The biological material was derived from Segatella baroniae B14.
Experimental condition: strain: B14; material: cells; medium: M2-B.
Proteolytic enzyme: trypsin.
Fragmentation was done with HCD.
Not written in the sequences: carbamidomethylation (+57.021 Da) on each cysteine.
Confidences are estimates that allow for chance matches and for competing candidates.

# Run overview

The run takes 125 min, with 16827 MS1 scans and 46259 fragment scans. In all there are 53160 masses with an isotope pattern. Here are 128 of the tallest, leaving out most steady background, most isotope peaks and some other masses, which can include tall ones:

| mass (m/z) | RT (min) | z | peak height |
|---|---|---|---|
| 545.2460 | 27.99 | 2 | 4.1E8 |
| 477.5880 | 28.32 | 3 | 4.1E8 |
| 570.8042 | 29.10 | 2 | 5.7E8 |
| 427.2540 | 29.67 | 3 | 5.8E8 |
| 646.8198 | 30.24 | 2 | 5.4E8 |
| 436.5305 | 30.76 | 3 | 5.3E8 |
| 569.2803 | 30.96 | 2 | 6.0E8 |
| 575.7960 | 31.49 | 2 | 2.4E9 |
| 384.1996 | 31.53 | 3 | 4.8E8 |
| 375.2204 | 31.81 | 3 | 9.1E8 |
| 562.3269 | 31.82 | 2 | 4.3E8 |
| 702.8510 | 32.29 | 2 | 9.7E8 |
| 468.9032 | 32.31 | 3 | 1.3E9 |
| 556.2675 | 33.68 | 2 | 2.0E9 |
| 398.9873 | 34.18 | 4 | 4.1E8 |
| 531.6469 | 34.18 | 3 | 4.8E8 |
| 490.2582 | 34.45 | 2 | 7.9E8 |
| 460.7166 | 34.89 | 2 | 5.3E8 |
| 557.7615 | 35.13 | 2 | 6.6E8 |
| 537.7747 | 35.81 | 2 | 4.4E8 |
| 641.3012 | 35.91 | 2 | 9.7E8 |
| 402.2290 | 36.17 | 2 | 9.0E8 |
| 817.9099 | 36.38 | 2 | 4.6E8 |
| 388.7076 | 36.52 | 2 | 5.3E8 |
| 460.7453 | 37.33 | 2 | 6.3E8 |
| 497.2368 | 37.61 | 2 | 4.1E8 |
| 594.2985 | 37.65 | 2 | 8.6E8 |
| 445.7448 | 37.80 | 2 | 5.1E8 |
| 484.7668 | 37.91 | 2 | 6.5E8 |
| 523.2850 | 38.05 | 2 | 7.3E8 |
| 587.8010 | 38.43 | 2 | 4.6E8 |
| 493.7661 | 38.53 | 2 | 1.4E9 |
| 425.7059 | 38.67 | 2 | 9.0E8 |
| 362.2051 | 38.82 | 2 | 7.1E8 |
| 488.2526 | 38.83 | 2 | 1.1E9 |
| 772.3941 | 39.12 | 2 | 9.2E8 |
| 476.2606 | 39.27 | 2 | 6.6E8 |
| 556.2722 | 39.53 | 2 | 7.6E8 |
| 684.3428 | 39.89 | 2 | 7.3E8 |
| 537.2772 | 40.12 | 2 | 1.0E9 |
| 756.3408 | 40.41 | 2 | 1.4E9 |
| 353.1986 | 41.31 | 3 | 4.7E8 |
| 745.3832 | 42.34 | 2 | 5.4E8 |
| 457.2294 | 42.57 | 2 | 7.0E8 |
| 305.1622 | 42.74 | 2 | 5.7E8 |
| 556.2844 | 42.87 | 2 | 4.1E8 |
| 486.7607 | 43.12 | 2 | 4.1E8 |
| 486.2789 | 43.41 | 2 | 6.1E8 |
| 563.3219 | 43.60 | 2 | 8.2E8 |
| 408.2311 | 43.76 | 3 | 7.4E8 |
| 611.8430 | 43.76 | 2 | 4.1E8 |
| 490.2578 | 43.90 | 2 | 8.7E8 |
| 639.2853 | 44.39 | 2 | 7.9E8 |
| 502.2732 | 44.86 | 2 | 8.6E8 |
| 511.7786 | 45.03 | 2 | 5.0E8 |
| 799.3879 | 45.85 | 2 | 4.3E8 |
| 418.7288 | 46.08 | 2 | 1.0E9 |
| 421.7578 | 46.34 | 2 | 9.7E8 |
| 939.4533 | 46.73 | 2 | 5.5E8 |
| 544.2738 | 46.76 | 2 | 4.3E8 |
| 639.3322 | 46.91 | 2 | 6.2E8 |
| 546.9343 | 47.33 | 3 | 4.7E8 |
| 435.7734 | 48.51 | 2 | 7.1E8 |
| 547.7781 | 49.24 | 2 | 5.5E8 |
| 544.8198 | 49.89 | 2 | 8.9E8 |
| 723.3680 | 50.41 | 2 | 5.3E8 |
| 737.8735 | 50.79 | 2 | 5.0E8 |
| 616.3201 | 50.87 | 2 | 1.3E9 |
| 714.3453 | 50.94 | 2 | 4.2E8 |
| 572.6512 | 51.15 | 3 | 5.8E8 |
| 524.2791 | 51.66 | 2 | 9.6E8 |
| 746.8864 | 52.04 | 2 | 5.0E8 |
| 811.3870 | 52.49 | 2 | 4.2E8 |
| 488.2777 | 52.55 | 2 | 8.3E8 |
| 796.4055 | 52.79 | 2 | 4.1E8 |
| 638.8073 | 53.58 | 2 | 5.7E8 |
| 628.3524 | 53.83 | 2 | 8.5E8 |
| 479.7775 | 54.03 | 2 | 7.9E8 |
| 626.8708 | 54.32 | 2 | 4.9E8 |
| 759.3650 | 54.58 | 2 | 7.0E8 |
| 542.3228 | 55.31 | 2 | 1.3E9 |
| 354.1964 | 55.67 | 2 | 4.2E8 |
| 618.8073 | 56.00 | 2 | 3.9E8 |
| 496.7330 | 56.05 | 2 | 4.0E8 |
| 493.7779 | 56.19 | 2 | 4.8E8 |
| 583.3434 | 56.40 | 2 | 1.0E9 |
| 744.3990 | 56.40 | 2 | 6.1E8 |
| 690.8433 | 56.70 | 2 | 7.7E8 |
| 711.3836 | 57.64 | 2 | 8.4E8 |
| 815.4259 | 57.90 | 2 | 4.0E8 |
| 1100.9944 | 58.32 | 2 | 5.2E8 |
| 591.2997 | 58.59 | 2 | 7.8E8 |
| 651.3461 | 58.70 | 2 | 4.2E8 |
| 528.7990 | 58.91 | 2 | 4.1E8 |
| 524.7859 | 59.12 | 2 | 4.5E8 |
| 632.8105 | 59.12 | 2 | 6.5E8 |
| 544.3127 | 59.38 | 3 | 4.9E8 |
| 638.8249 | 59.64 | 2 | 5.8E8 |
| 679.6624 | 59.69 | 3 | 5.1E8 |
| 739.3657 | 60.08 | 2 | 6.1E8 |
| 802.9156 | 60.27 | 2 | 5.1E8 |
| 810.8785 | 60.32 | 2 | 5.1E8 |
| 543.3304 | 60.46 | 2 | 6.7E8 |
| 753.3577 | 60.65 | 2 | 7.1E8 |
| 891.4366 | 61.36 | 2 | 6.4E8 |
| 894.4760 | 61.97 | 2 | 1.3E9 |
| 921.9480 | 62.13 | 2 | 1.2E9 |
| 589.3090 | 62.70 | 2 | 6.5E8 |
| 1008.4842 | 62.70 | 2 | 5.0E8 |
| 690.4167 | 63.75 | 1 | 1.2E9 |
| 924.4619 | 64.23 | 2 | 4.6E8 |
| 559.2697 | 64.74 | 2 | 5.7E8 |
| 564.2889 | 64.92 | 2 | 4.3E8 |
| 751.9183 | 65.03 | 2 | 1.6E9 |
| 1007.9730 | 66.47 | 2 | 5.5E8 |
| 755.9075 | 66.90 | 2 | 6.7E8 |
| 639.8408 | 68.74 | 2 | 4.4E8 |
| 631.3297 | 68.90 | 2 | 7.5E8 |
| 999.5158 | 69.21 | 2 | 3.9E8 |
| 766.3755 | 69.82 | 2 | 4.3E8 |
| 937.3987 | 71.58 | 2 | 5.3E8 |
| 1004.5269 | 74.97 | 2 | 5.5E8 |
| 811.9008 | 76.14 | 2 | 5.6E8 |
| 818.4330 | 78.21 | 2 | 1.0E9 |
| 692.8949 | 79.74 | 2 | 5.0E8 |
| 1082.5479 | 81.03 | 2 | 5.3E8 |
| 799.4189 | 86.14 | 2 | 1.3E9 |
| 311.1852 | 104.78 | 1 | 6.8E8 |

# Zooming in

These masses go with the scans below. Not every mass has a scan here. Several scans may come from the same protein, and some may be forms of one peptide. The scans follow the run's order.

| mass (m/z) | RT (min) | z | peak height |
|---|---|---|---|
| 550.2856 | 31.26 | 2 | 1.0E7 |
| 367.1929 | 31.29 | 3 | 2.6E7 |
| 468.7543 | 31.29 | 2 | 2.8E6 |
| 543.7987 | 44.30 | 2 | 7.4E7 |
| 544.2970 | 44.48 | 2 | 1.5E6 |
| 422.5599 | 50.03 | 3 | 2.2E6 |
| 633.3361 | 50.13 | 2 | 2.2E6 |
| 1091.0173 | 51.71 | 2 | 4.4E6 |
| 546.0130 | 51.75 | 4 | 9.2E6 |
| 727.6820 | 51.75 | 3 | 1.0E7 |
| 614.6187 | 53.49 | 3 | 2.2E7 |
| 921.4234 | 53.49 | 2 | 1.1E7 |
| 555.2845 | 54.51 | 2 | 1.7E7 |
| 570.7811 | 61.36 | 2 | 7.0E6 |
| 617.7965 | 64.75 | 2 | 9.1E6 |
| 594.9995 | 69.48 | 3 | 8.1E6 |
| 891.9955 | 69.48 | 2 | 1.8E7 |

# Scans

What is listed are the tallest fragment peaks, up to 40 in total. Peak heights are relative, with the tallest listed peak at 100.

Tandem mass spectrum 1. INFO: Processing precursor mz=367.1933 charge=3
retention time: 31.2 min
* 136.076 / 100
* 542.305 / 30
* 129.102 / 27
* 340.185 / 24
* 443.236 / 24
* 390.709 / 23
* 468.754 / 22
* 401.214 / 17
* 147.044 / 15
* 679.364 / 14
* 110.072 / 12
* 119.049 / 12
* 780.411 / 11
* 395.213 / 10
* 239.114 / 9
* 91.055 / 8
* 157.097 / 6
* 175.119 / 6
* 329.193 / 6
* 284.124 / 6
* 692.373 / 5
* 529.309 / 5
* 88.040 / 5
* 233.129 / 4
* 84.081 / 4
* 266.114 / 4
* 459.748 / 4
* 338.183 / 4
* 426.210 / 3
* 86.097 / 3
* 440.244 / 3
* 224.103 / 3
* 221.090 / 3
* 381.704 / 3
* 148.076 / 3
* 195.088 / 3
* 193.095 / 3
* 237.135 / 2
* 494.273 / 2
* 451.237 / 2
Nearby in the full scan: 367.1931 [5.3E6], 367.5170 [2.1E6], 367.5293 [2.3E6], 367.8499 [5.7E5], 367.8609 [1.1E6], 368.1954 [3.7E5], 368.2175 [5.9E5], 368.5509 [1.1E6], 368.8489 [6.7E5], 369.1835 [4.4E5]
Rank 1: YGVTHVNGPR, probability 0.99
Source protein: Uncharacterized protein (PBR_1468, D8DTI4, Segatella baroniae)
Annotation:
110.072	immonium H
129.102	internal-GV-CO
136.076	immonium Y
157.097	internal-GV
175.119	y1
193.095	a2
221.090	b2
237.135	internal-HV
239.114	internal-TH
329.193	y3
338.183	internal-VTH
340.185	y6^2
381.704	y7-H2O^2
390.709	y7^2
426.210	y4-NH3
440.244	y8^2
443.236	y4
459.748	y9-H2O^2
468.754	y9^2
542.305	y5
679.364	y6
780.411	y7

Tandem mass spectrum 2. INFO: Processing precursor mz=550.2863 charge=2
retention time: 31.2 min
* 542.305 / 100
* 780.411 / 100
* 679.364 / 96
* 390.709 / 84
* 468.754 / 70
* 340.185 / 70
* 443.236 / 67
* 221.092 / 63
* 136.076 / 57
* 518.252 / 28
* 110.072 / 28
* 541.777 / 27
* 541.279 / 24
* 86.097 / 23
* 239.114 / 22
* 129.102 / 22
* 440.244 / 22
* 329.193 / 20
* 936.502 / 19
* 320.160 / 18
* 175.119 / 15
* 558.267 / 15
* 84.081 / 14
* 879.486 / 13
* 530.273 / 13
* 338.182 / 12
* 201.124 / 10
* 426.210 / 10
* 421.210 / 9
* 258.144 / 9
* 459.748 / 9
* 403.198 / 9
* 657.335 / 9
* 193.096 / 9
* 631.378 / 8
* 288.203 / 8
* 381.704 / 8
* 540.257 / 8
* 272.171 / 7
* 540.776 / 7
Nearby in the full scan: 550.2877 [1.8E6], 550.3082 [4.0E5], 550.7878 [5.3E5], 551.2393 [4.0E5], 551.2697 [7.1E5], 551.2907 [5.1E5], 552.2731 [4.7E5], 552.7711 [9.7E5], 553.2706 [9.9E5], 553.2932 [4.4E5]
Same neutral mass as scan 1, at another charge and at about the same time. The peaks in common include that scan's y4, y5, y6, y6^2, y7, y7^2, y8^2 and y9^2.
Rank 1: YGVTHVNGPR, probability 0.99
Source protein: Uncharacterized protein (PBR_1468, D8DTI4, Segatella baroniae)
Annotation:
110.072	immonium H
136.076	immonium Y
175.119	y1
193.096	a2
201.124	internal-VT
221.092	b2
239.114	internal-TH
258.144	internal-GVT
272.171	y2
320.160	b3
329.193	y3
338.182	internal-VTH
340.185	y6^2
381.704	y7-H2O^2
390.709	y7^2
403.198	b4-H2O
421.210	b4
426.210	y4-NH3
440.244	y8^2
443.236	y4
459.748	y9-H2O^2
468.754	y9^2
530.273	a5
540.257	b5-H2O
541.279	precursor-H2O^2
541.777	precursor-NH3^2
542.305	y5
558.267	b5
657.335	b6
679.364	y6
780.411	y7
879.486	y8
936.502	y9

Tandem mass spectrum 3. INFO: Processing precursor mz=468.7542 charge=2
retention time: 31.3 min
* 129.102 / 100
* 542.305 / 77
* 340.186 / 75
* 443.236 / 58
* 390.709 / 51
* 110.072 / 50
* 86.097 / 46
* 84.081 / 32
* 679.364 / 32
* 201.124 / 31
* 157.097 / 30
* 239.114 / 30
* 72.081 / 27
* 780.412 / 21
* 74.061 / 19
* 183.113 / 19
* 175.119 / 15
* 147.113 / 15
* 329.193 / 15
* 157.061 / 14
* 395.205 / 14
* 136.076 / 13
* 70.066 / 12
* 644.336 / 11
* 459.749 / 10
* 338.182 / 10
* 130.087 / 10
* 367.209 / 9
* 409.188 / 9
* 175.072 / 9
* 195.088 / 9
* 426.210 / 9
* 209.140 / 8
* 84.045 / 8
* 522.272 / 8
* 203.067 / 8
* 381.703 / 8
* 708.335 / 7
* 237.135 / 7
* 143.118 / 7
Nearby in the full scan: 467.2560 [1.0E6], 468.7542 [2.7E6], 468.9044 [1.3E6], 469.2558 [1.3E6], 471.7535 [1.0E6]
Against scan 2, the neutral mass is about 163.06 Da lighter. The two peak together, so the shorter may have broken off the longer in the ion source. Recurring here: that scan's y1, y3, y4, y5, y6, y6^2, y7 and y7^2. Shifted by that mass: that scan's b3 to 157.097 (b2 here), b5 to 395.205 (b4 here).
Rank 1: GVTHVNGPR, probability 0.99
Source protein: Uncharacterized protein (PBR_1468, D8DTI4, Segatella baroniae)
Annotation:
70.066	immonium P
72.081	immonium V
74.061	immonium T
110.072	immonium H
129.102	a2
157.097	b2
175.119	y1
183.113	internal-VT-H2O
201.124	internal-VT
209.140	internal-HV-CO
237.135	internal-HV
239.114	internal-TH
329.193	y3
338.182	internal-VTH
340.186	y6^2
367.209	a4
381.703	b8^2
390.709	y7^2
395.205	b4
426.210	y4-NH3
443.236	y4
459.749	precursor-H2O^2
542.305	y5
679.364	y6
780.412	y7

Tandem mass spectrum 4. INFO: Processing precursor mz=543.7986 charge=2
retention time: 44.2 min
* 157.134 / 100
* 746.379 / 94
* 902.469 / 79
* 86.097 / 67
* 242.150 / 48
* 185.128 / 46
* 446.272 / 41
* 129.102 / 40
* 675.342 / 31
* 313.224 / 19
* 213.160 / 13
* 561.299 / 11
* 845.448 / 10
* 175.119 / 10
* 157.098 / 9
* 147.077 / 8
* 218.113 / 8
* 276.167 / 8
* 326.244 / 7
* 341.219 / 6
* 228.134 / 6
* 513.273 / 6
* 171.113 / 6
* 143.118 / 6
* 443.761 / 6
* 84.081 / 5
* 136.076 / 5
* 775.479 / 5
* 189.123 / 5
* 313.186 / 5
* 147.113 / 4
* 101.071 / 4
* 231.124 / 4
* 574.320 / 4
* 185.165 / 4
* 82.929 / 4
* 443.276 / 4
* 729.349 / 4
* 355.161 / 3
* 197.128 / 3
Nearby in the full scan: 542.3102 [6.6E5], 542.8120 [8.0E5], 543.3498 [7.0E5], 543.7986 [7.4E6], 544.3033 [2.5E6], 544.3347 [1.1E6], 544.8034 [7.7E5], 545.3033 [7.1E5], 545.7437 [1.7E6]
Rank 1: ALGVANDGITR, probability 0.99
Source protein: Uncharacterized protein (PBR_1468, D8DTI4, Segatella baroniae)
Annotation:
86.097	immonium L/I
129.102	internal-GV-CO
143.118	internal-LG-CO
157.098	internal-GV
157.134	a2
171.113	internal-LG
175.119	y1
185.128	b2
228.134	internal-GVA
242.150	b3
276.167	y2
313.224	a4
341.219	b4
446.272	y4
561.299	y5
675.342	y6
729.349	y7-NH3
746.379	y7
845.448	y8
902.469	y9

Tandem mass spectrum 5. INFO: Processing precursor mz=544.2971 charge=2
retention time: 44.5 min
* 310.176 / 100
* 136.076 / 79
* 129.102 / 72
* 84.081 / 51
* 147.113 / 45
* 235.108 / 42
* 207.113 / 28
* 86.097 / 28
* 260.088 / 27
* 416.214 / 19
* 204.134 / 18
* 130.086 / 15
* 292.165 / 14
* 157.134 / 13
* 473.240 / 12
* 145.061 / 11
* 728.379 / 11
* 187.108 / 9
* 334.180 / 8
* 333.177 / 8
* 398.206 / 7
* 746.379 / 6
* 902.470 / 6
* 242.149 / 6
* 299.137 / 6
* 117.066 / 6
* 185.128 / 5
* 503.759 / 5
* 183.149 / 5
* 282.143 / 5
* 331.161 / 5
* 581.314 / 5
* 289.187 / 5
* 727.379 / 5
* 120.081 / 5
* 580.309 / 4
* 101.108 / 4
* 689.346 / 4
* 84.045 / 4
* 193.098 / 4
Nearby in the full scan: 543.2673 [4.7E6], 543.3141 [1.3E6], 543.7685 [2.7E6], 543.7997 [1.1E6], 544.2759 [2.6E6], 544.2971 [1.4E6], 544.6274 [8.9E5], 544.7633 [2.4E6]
Rank 1: ALGVANDGITR with an M+1 precursor, probability 0.30; or YKHGELVNK, probability 0.10
Source protein: Uncharacterized protein (PBR_1468, D8DTI4, Segatella baroniae), if the peptide is right
Annotation under the best match:
86.097	immonium L/I
157.134	a2
185.128	b2
242.149	b3
728.379	y7-H2O
746.379	y7
902.470	y9

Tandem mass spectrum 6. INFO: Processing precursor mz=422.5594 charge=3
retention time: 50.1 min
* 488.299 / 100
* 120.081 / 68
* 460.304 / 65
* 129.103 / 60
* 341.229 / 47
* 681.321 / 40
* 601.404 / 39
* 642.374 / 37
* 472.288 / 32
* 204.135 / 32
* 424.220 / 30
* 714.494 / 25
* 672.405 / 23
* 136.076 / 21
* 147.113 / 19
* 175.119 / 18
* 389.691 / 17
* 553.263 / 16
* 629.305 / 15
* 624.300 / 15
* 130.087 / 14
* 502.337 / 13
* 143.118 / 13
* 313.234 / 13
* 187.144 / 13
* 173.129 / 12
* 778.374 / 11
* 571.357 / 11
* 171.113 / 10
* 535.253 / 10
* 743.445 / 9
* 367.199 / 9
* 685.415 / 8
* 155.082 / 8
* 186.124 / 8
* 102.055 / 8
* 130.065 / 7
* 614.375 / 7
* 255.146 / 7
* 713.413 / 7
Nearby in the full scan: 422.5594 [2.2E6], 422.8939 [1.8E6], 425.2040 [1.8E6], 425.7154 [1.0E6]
Rank 1: RIAFPGAEGYGK, probability 0.90; or RLAFPGAEGYGK, probability 0.10
Source protein: Uncharacterized protein (PBR_1468, D8DTI4, Segatella baroniae)
Annotation under the best match:
102.055	immonium E
120.081	immonium F
129.103	y1-H2O
130.087	y1-NH3
136.076	immonium Y
147.113	y1
155.082	internal-PG
186.124	y2-H2O
204.135	y2
313.234	a3
341.229	b3
367.199	y3
389.691	y8^2
424.220	y4
460.304	a4
488.299	b4
535.253	y5-H2O
553.263	y5
614.375	a6
624.300	y6
642.374	b6
681.321	y7
685.415	a7
713.413	b7
778.374	y8

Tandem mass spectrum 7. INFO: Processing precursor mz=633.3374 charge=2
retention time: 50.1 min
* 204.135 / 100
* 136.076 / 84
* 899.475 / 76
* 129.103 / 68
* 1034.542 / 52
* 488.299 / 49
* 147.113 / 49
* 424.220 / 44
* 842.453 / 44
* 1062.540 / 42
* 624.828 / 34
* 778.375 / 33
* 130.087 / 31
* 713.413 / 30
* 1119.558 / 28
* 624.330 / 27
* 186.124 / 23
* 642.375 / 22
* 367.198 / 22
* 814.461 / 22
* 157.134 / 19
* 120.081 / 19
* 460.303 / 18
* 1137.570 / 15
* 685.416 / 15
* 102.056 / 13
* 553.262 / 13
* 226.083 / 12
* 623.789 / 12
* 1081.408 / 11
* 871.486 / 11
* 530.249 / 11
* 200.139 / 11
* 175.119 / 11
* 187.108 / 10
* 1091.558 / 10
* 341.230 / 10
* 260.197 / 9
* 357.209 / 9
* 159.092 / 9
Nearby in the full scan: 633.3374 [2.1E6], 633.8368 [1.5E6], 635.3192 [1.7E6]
The same neutral mass as scan 6, in a different charge state and at about the same time. The peaks in common include that scan's b6, b7, y1, y2, y3, y4, y5 and y8.
Rank 1: RIAFPGAEGYGK, probability 0.90; or RLAFPGAEGYGK, probability 0.10
Source protein: Uncharacterized protein (PBR_1468, D8DTI4, Segatella baroniae)
Annotation under the best match:
102.056	immonium E
120.081	immonium F
129.103	y1-H2O
130.087	y1-NH3
136.076	immonium Y
147.113	y1
186.124	y2-H2O
187.108	y2-NH3
204.135	y2
341.230	b3
357.209	b7^2
367.198	y3
424.220	y4
460.303	a4
488.299	b4
553.262	y5
624.330	precursor-H2O^2
624.828	precursor-NH3^2
642.375	b6
685.416	a7
713.413	b7
778.375	y8
814.461	a8
842.453	b8
871.486	a9
899.475	b9
1034.542	a10
1062.540	b10
1091.558	y11-H2O
1119.558	b11

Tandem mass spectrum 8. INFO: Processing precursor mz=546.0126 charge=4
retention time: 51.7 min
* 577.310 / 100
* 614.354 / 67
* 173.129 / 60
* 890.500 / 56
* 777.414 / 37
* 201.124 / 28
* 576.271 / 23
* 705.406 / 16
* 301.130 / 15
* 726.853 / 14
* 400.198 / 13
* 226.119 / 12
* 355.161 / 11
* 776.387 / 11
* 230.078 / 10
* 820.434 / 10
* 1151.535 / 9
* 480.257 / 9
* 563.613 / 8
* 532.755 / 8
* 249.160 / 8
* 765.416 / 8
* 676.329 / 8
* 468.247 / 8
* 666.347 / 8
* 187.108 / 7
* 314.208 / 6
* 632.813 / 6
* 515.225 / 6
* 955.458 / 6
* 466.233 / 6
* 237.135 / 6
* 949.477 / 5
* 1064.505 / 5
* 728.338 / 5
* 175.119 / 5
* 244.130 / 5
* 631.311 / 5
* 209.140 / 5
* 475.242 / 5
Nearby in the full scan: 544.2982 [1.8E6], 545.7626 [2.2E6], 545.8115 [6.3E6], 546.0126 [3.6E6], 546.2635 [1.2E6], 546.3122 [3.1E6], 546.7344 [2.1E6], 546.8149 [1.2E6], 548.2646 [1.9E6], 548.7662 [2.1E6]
Rank 1: GGDVYHVTSLSDEDKPGTFR with an M+1 precursor, probability 0.99
Source protein: Uncharacterized protein (PBR_1468, D8DTI4, Segatella baroniae)
Annotation:
173.129	internal-VT-CO
175.119	y1
201.124	internal-VT
209.140	internal-HV-CO
230.078	b3
237.135	internal-HV
244.130	internal-DK
301.130	internal-YH
400.198	internal-VYH
466.233	y8-H2O^2
475.242	y8^2
480.257	y4
515.225	internal-DVYH
532.755	y9^2
563.613	y15^3
576.271	y10^2
577.310	y5
632.813	y11^2
676.329	y12^2
705.406	y6
726.853	y13^2
728.338	b7
776.387	y14^2
820.434	y7
949.477	y8
1064.505	y9
1151.535	y10

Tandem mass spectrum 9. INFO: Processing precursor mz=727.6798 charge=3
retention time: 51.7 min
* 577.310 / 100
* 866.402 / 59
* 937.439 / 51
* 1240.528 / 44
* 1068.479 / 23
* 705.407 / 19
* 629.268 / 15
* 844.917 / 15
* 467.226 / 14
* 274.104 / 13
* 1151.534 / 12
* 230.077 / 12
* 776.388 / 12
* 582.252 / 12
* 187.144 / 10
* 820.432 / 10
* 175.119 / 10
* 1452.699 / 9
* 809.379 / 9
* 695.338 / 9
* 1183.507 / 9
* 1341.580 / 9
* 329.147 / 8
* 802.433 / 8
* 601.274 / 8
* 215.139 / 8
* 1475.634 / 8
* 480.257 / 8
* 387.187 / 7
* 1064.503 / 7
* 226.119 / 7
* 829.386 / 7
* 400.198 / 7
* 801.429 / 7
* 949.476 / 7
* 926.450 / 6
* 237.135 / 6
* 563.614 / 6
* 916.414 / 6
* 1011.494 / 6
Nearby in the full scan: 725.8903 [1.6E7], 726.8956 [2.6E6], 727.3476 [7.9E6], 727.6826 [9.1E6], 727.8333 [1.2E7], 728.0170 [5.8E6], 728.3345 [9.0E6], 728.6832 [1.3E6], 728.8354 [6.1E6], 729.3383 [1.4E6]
Rank 1: GGDVYHVTSLSDEDKPGTFR with an M+1 precursor, probability 0.99
Source protein: Uncharacterized protein (PBR_1468, D8DTI4, Segatella baroniae)
Annotation:
175.119	y1
230.077	b3
237.135	internal-HV
329.147	b4
400.198	internal-VYH
480.257	y4
577.310	y5
601.274	a6
629.268	b6
705.407	y6
776.388	y14^2
820.432	y7
829.386	b8
844.917	y15^2
916.414	b9
926.450	y16^2
949.476	y8
1011.494	b10-H2O
1064.503	y9
1151.534	y10
1452.699	y13
1475.634	b14

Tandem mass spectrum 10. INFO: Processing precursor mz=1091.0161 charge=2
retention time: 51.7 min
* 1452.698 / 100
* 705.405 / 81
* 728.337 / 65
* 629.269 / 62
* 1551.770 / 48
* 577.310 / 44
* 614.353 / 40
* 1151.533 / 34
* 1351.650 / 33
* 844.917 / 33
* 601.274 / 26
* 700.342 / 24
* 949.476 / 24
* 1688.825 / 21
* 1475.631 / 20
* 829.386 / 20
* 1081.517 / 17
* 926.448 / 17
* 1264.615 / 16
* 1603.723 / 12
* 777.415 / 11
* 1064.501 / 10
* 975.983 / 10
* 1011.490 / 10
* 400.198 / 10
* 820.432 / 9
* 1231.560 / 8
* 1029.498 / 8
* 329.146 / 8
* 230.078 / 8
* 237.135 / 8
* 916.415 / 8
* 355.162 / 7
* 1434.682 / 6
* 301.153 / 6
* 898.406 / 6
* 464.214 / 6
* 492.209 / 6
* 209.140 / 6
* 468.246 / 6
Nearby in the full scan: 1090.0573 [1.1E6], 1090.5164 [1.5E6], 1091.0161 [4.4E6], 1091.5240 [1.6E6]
Rank 1: GGDVYHVTSLSDEDKPGTFR with an M+1 precursor, probability 0.99
Source protein: Uncharacterized protein (PBR_1468, D8DTI4, Segatella baroniae)
Annotation:
209.140	internal-HV-CO
230.078	b3
237.135	internal-HV
301.153	a4
329.146	b4
400.198	internal-VYH
464.214	a5
492.209	b5
577.310	y5
601.274	a6
629.269	b6
700.342	a7
705.405	y6
728.337	b7
820.432	y7
829.386	b8
844.917	y15^2
898.406	b9-H2O
916.415	b9
926.448	y16^2
949.476	y8
975.983	y17^2
1011.490	b10-H2O
1029.498	b10
1064.501	y9
1081.517	precursor-H2O^2
1151.533	y10
1231.560	b12
1264.615	y11
1351.650	y12
1434.682	y13-H2O
1452.698	y13
1475.631	b14
1551.770	y14
1603.723	b15
1688.825	y15

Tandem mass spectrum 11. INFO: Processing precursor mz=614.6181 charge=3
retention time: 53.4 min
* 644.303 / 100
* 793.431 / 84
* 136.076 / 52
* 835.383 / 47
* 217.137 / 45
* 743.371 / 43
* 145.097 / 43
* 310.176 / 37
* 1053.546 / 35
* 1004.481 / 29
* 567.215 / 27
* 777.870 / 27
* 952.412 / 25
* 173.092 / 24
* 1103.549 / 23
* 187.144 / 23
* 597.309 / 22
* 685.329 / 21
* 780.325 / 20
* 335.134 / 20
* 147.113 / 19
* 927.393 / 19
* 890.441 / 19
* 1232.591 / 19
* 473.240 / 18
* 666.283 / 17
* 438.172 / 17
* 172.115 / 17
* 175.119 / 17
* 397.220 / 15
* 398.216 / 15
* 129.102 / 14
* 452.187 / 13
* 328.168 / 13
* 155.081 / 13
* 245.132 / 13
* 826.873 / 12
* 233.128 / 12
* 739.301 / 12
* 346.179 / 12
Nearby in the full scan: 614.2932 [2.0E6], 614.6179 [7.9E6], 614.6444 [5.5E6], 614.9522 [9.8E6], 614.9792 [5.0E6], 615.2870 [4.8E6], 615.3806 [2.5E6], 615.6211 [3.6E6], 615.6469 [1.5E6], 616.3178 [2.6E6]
Rank 1: ATDGGAHEVNFVGNYYK, probability 0.99
Source protein: Uncharacterized protein (PBR_1468, D8DTI4, Segatella baroniae)
Annotation:
129.102	y1-H2O
136.076	immonium Y
145.097	a2
147.113	y1
155.081	b2-H2O
173.092	b2
310.176	y2
335.134	internal-GNY
473.240	y3
644.303	y5
685.329	y11^2
739.301	b8
743.371	y6
777.870	y14^2
826.873	y15-NH3^2
835.383	y15^2
890.441	y7
952.412	b10
1004.481	y8
1103.549	y9
1232.591	y10
Likely interfering peptide: MLTIQSDPYPVAQHNK, 3+, precursor 614.64. Ions: b2 245.132, b3 346.179, y3 398.216, y5 597.309, y7 793.431, y9 1053.546

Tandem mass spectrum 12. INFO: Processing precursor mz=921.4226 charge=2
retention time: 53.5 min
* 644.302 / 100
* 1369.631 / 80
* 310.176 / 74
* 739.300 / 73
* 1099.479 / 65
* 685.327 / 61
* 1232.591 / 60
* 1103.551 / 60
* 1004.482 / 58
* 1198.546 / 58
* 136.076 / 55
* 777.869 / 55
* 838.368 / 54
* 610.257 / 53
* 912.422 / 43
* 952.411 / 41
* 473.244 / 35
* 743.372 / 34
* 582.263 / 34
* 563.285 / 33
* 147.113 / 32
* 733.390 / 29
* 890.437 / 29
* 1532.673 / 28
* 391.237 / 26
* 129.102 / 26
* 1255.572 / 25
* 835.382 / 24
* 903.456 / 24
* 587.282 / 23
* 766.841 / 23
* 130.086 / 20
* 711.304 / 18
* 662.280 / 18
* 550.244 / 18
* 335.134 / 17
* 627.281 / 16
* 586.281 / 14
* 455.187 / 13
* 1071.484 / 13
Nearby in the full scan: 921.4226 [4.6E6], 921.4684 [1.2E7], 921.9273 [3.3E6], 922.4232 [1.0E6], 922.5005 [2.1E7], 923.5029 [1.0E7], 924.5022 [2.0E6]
Same neutral mass as scan 11, at another charge and at about the same time. Recurring here: scan 11's y6, y7, y8, y9, y10, y11^2, y14^2 and y15^2.
Rank 1: ATDGGAHEVNFVGNYYK, probability 0.99
Source protein: Uncharacterized protein (PBR_1468, D8DTI4, Segatella baroniae)
Annotation:
129.102	y1-H2O
130.086	y1-NH3
136.076	immonium Y
147.113	y1
310.176	y2
335.134	internal-GNY
455.187	b6-H2O
473.244	y3
550.244	b11^2
582.263	a7
587.282	y4
610.257	b7
627.281	y5-NH3
644.302	y5
685.327	y11^2
711.304	a8
739.300	b8
743.372	y6
766.841	b15^2
777.869	y14^2
835.382	y15^2
838.368	b9
890.437	y7
912.422	precursor-H2O^2
952.411	b10
1004.482	y8
1071.484	a11
1099.479	b11
1103.551	y9
1198.546	b12
1232.591	y10
1255.572	b13
1532.673	b15

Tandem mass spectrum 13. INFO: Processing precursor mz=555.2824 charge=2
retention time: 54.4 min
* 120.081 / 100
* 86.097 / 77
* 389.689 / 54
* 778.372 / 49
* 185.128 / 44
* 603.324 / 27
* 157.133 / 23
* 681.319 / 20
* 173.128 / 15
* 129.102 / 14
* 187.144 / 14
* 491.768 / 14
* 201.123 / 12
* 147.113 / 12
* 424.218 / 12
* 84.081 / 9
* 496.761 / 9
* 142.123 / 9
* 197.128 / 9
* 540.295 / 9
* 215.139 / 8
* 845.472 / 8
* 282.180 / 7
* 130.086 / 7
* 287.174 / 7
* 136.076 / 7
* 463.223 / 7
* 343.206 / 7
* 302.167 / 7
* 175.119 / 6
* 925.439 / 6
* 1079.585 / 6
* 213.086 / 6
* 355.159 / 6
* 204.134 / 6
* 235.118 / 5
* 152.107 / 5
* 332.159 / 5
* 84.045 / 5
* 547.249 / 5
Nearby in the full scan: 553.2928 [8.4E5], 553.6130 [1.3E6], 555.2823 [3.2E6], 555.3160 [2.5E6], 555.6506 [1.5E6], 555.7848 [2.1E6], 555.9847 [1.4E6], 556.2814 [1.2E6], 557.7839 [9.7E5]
Compared with scan 6, the neutral mass is about 156.11 Da lighter. Shared peaks include that scan's y1, y2, y4, y7, y8 and y8^2. Shifted by that mass: scan 6's b3 to 185.128 (b2 here).
Rank 1: IAFPGAEGYGK, probability 0.90; or LAFPGAEGYGK, probability 0.10
Source protein: Uncharacterized protein (PBR_1468, D8DTI4, Segatella baroniae)
Annotation under the best match:
84.045	immonium E-H2O
84.081	immonium K-NH3
86.097	immonium L/I
120.081	immonium F
129.102	y1-H2O
130.086	y1-NH3
136.076	immonium Y
147.113	y1
157.133	a2
185.128	b2
204.134	y2
332.159	y7-H2O^2
355.159	internal-PGAE
389.689	y8^2
424.218	y4
463.223	y9^2
681.319	y7
778.372	y8
925.439	y9

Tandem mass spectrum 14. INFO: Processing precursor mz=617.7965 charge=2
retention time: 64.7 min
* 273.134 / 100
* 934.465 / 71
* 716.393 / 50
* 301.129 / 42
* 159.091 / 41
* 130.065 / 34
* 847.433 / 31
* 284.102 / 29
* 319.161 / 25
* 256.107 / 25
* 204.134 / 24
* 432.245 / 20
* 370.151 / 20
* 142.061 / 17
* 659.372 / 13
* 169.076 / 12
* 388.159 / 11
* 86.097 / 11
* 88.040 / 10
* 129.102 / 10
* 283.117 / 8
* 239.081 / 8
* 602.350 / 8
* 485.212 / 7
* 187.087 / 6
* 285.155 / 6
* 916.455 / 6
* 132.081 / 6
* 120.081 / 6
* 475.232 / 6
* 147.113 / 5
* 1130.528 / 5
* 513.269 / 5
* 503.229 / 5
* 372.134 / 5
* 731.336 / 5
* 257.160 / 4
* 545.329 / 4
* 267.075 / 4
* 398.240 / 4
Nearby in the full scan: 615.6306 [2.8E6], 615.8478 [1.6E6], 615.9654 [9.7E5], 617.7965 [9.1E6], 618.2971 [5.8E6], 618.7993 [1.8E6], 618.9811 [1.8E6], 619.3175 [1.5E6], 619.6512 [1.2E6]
Rank 1: NWSMGGGLLDGK, probability 0.99
Source protein: Uncharacterized protein (PBR_1468, D8DTI4, Segatella baroniae)
Annotation:
86.097	immonium L/I
88.040	immonium D
129.102	y1-H2O
147.113	y1
159.091	immonium W
204.134	y2
273.134	a2
283.117	b2-H2O
284.102	b2-NH3
285.155	internal-GGGL
301.129	b2
319.161	y3
370.151	b3-H2O
388.159	b3
432.245	y4
545.329	y5
602.350	y6
659.372	y7
716.393	y8
847.433	y9
916.455	y10-H2O
934.465	y10

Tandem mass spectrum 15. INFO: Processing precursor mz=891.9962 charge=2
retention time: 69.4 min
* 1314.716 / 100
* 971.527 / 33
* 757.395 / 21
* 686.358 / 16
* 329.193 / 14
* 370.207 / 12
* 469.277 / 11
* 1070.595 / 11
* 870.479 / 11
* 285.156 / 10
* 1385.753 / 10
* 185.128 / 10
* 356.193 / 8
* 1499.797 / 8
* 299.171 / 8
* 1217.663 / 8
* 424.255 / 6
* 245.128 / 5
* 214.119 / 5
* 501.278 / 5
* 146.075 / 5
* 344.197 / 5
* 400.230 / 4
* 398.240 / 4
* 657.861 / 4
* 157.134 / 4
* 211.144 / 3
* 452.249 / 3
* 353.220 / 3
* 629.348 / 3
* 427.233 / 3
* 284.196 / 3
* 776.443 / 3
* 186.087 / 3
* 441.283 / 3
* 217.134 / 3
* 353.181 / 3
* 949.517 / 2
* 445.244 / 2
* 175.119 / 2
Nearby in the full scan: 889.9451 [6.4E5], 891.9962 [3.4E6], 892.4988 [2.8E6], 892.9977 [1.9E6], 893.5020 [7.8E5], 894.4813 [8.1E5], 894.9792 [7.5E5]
Rank 1: LAVNAPFVTIAGQTAPGR, probability 0.99
Source protein: Uncharacterized protein (PBR_1468, D8DTI4, Segatella baroniae)
Annotation:
157.134	a2
175.119	y1
185.128	b2
186.087	internal-NA
214.119	internal-VN
217.134	internal-PF-CO
245.128	internal-PF
284.196	b3
285.156	internal-AVN
329.193	y3
344.197	internal-PFV
356.193	internal-AVNA
370.207	internal-IAGQ
398.240	b4
400.230	y4
427.233	y9-NH3^2
441.283	a5
445.244	internal-PFVT
452.249	b5-NH3
469.277	b5
501.278	y5
657.861	y13^2
686.358	y7
757.395	y8
870.479	y9
971.527	y10
1070.595	y11
1217.663	y12
1314.716	y13
1385.753	y14
1499.797	y15

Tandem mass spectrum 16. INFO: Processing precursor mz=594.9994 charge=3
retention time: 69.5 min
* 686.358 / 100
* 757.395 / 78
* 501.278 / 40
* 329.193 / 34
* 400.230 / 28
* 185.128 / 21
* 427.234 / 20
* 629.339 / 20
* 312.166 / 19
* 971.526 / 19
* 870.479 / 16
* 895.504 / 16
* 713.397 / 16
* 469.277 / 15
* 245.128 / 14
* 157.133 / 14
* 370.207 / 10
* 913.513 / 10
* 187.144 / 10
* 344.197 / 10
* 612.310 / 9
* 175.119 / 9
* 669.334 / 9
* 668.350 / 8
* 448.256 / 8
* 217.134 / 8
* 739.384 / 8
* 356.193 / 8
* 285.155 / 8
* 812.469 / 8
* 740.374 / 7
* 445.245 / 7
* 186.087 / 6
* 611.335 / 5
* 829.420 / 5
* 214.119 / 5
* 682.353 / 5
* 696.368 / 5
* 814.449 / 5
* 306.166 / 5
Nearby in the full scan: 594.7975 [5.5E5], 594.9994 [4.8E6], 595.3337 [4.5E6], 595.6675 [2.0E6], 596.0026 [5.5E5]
Same neutral mass as scan 15, at another charge and at about the same time. The peaks in common include scan 15's y1, y3, y4, y5, y7, y8, y9 and y10.
Rank 1: LAVNAPFVTIAGQTAPGR, probability 0.99
Source protein: Uncharacterized protein (PBR_1468, D8DTI4, Segatella baroniae)
Annotation:
157.133	a2
175.119	y1
185.128	b2
186.087	internal-NA
214.119	internal-VN
217.134	internal-PF-CO
245.128	internal-PF
285.155	internal-AVN
306.166	y6-H2O^2
312.166	y3-NH3
329.193	y3
344.197	internal-PFV
356.193	internal-AVNA
370.207	internal-IAGQ
400.230	y4
427.234	y9-NH3^2
445.245	internal-PFVT
469.277	b5
501.278	y5
612.310	y6-NH3
629.339	y6
668.350	y7-H2O
669.334	y7-NH3
686.358	y7
696.368	b7-NH3
713.397	b7
739.384	y8-H2O
740.374	y8-NH3
757.395	y8
812.469	b8
870.479	y9
895.504	b9-H2O
913.513	b9
971.526	y10

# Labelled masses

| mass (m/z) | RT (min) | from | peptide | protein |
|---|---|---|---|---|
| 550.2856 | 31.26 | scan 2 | YGVTHVNGPR | Uncharacterized protein (D8DTI4) |
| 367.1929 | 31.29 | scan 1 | YGVTHVNGPR | Uncharacterized protein (D8DTI4) |
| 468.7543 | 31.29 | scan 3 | GVTHVNGPR | Uncharacterized protein (D8DTI4) |
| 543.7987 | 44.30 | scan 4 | ALGVANDGITR | Uncharacterized protein (D8DTI4) |
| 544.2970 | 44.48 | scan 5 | ALGVANDGITR with an M+1 precursor (only a guess) | Uncharacterized protein (D8DTI4), if the peptide is right |
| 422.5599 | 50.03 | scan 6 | RIAFPGAEGYGK | Uncharacterized protein (D8DTI4) |
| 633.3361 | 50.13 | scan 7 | RIAFPGAEGYGK | Uncharacterized protein (D8DTI4) |
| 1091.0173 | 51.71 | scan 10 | GGDVYHVTSLSDEDKPGTFR with an M+1 precursor | Uncharacterized protein (D8DTI4) |
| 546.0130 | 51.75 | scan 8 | GGDVYHVTSLSDEDKPGTFR with an M+1 precursor | Uncharacterized protein (D8DTI4) |
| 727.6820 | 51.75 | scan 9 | GGDVYHVTSLSDEDKPGTFR with an M+1 precursor | Uncharacterized protein (D8DTI4) |
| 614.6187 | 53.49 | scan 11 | ATDGGAHEVNFVGNYYK | Uncharacterized protein (D8DTI4) |
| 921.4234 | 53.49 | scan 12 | ATDGGAHEVNFVGNYYK | Uncharacterized protein (D8DTI4) |
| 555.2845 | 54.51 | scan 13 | IAFPGAEGYGK | Uncharacterized protein (D8DTI4) |
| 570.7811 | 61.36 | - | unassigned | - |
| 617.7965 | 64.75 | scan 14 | NWSMGGGLLDGK | Uncharacterized protein (D8DTI4) |
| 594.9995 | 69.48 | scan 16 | LAVNAPFVTIAGQTAPGR | Uncharacterized protein (D8DTI4) |
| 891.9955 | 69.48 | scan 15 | LAVNAPFVTIAGQTAPGR | Uncharacterized protein (D8DTI4) |

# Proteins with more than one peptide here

- Scans 1, 2, 3, 4, 6, 7, 8, 9, 10, 11, 12, 13, 14, 15 and 16: 9 peptides of Uncharacterized protein (PBR_1468, D8DTI4, Segatella baroniae). These scans cover residues 306-317, 324-353, 369-386, 394-404, 518-529 and 548-564 of its 832 residues. Scan 5 may belong here too.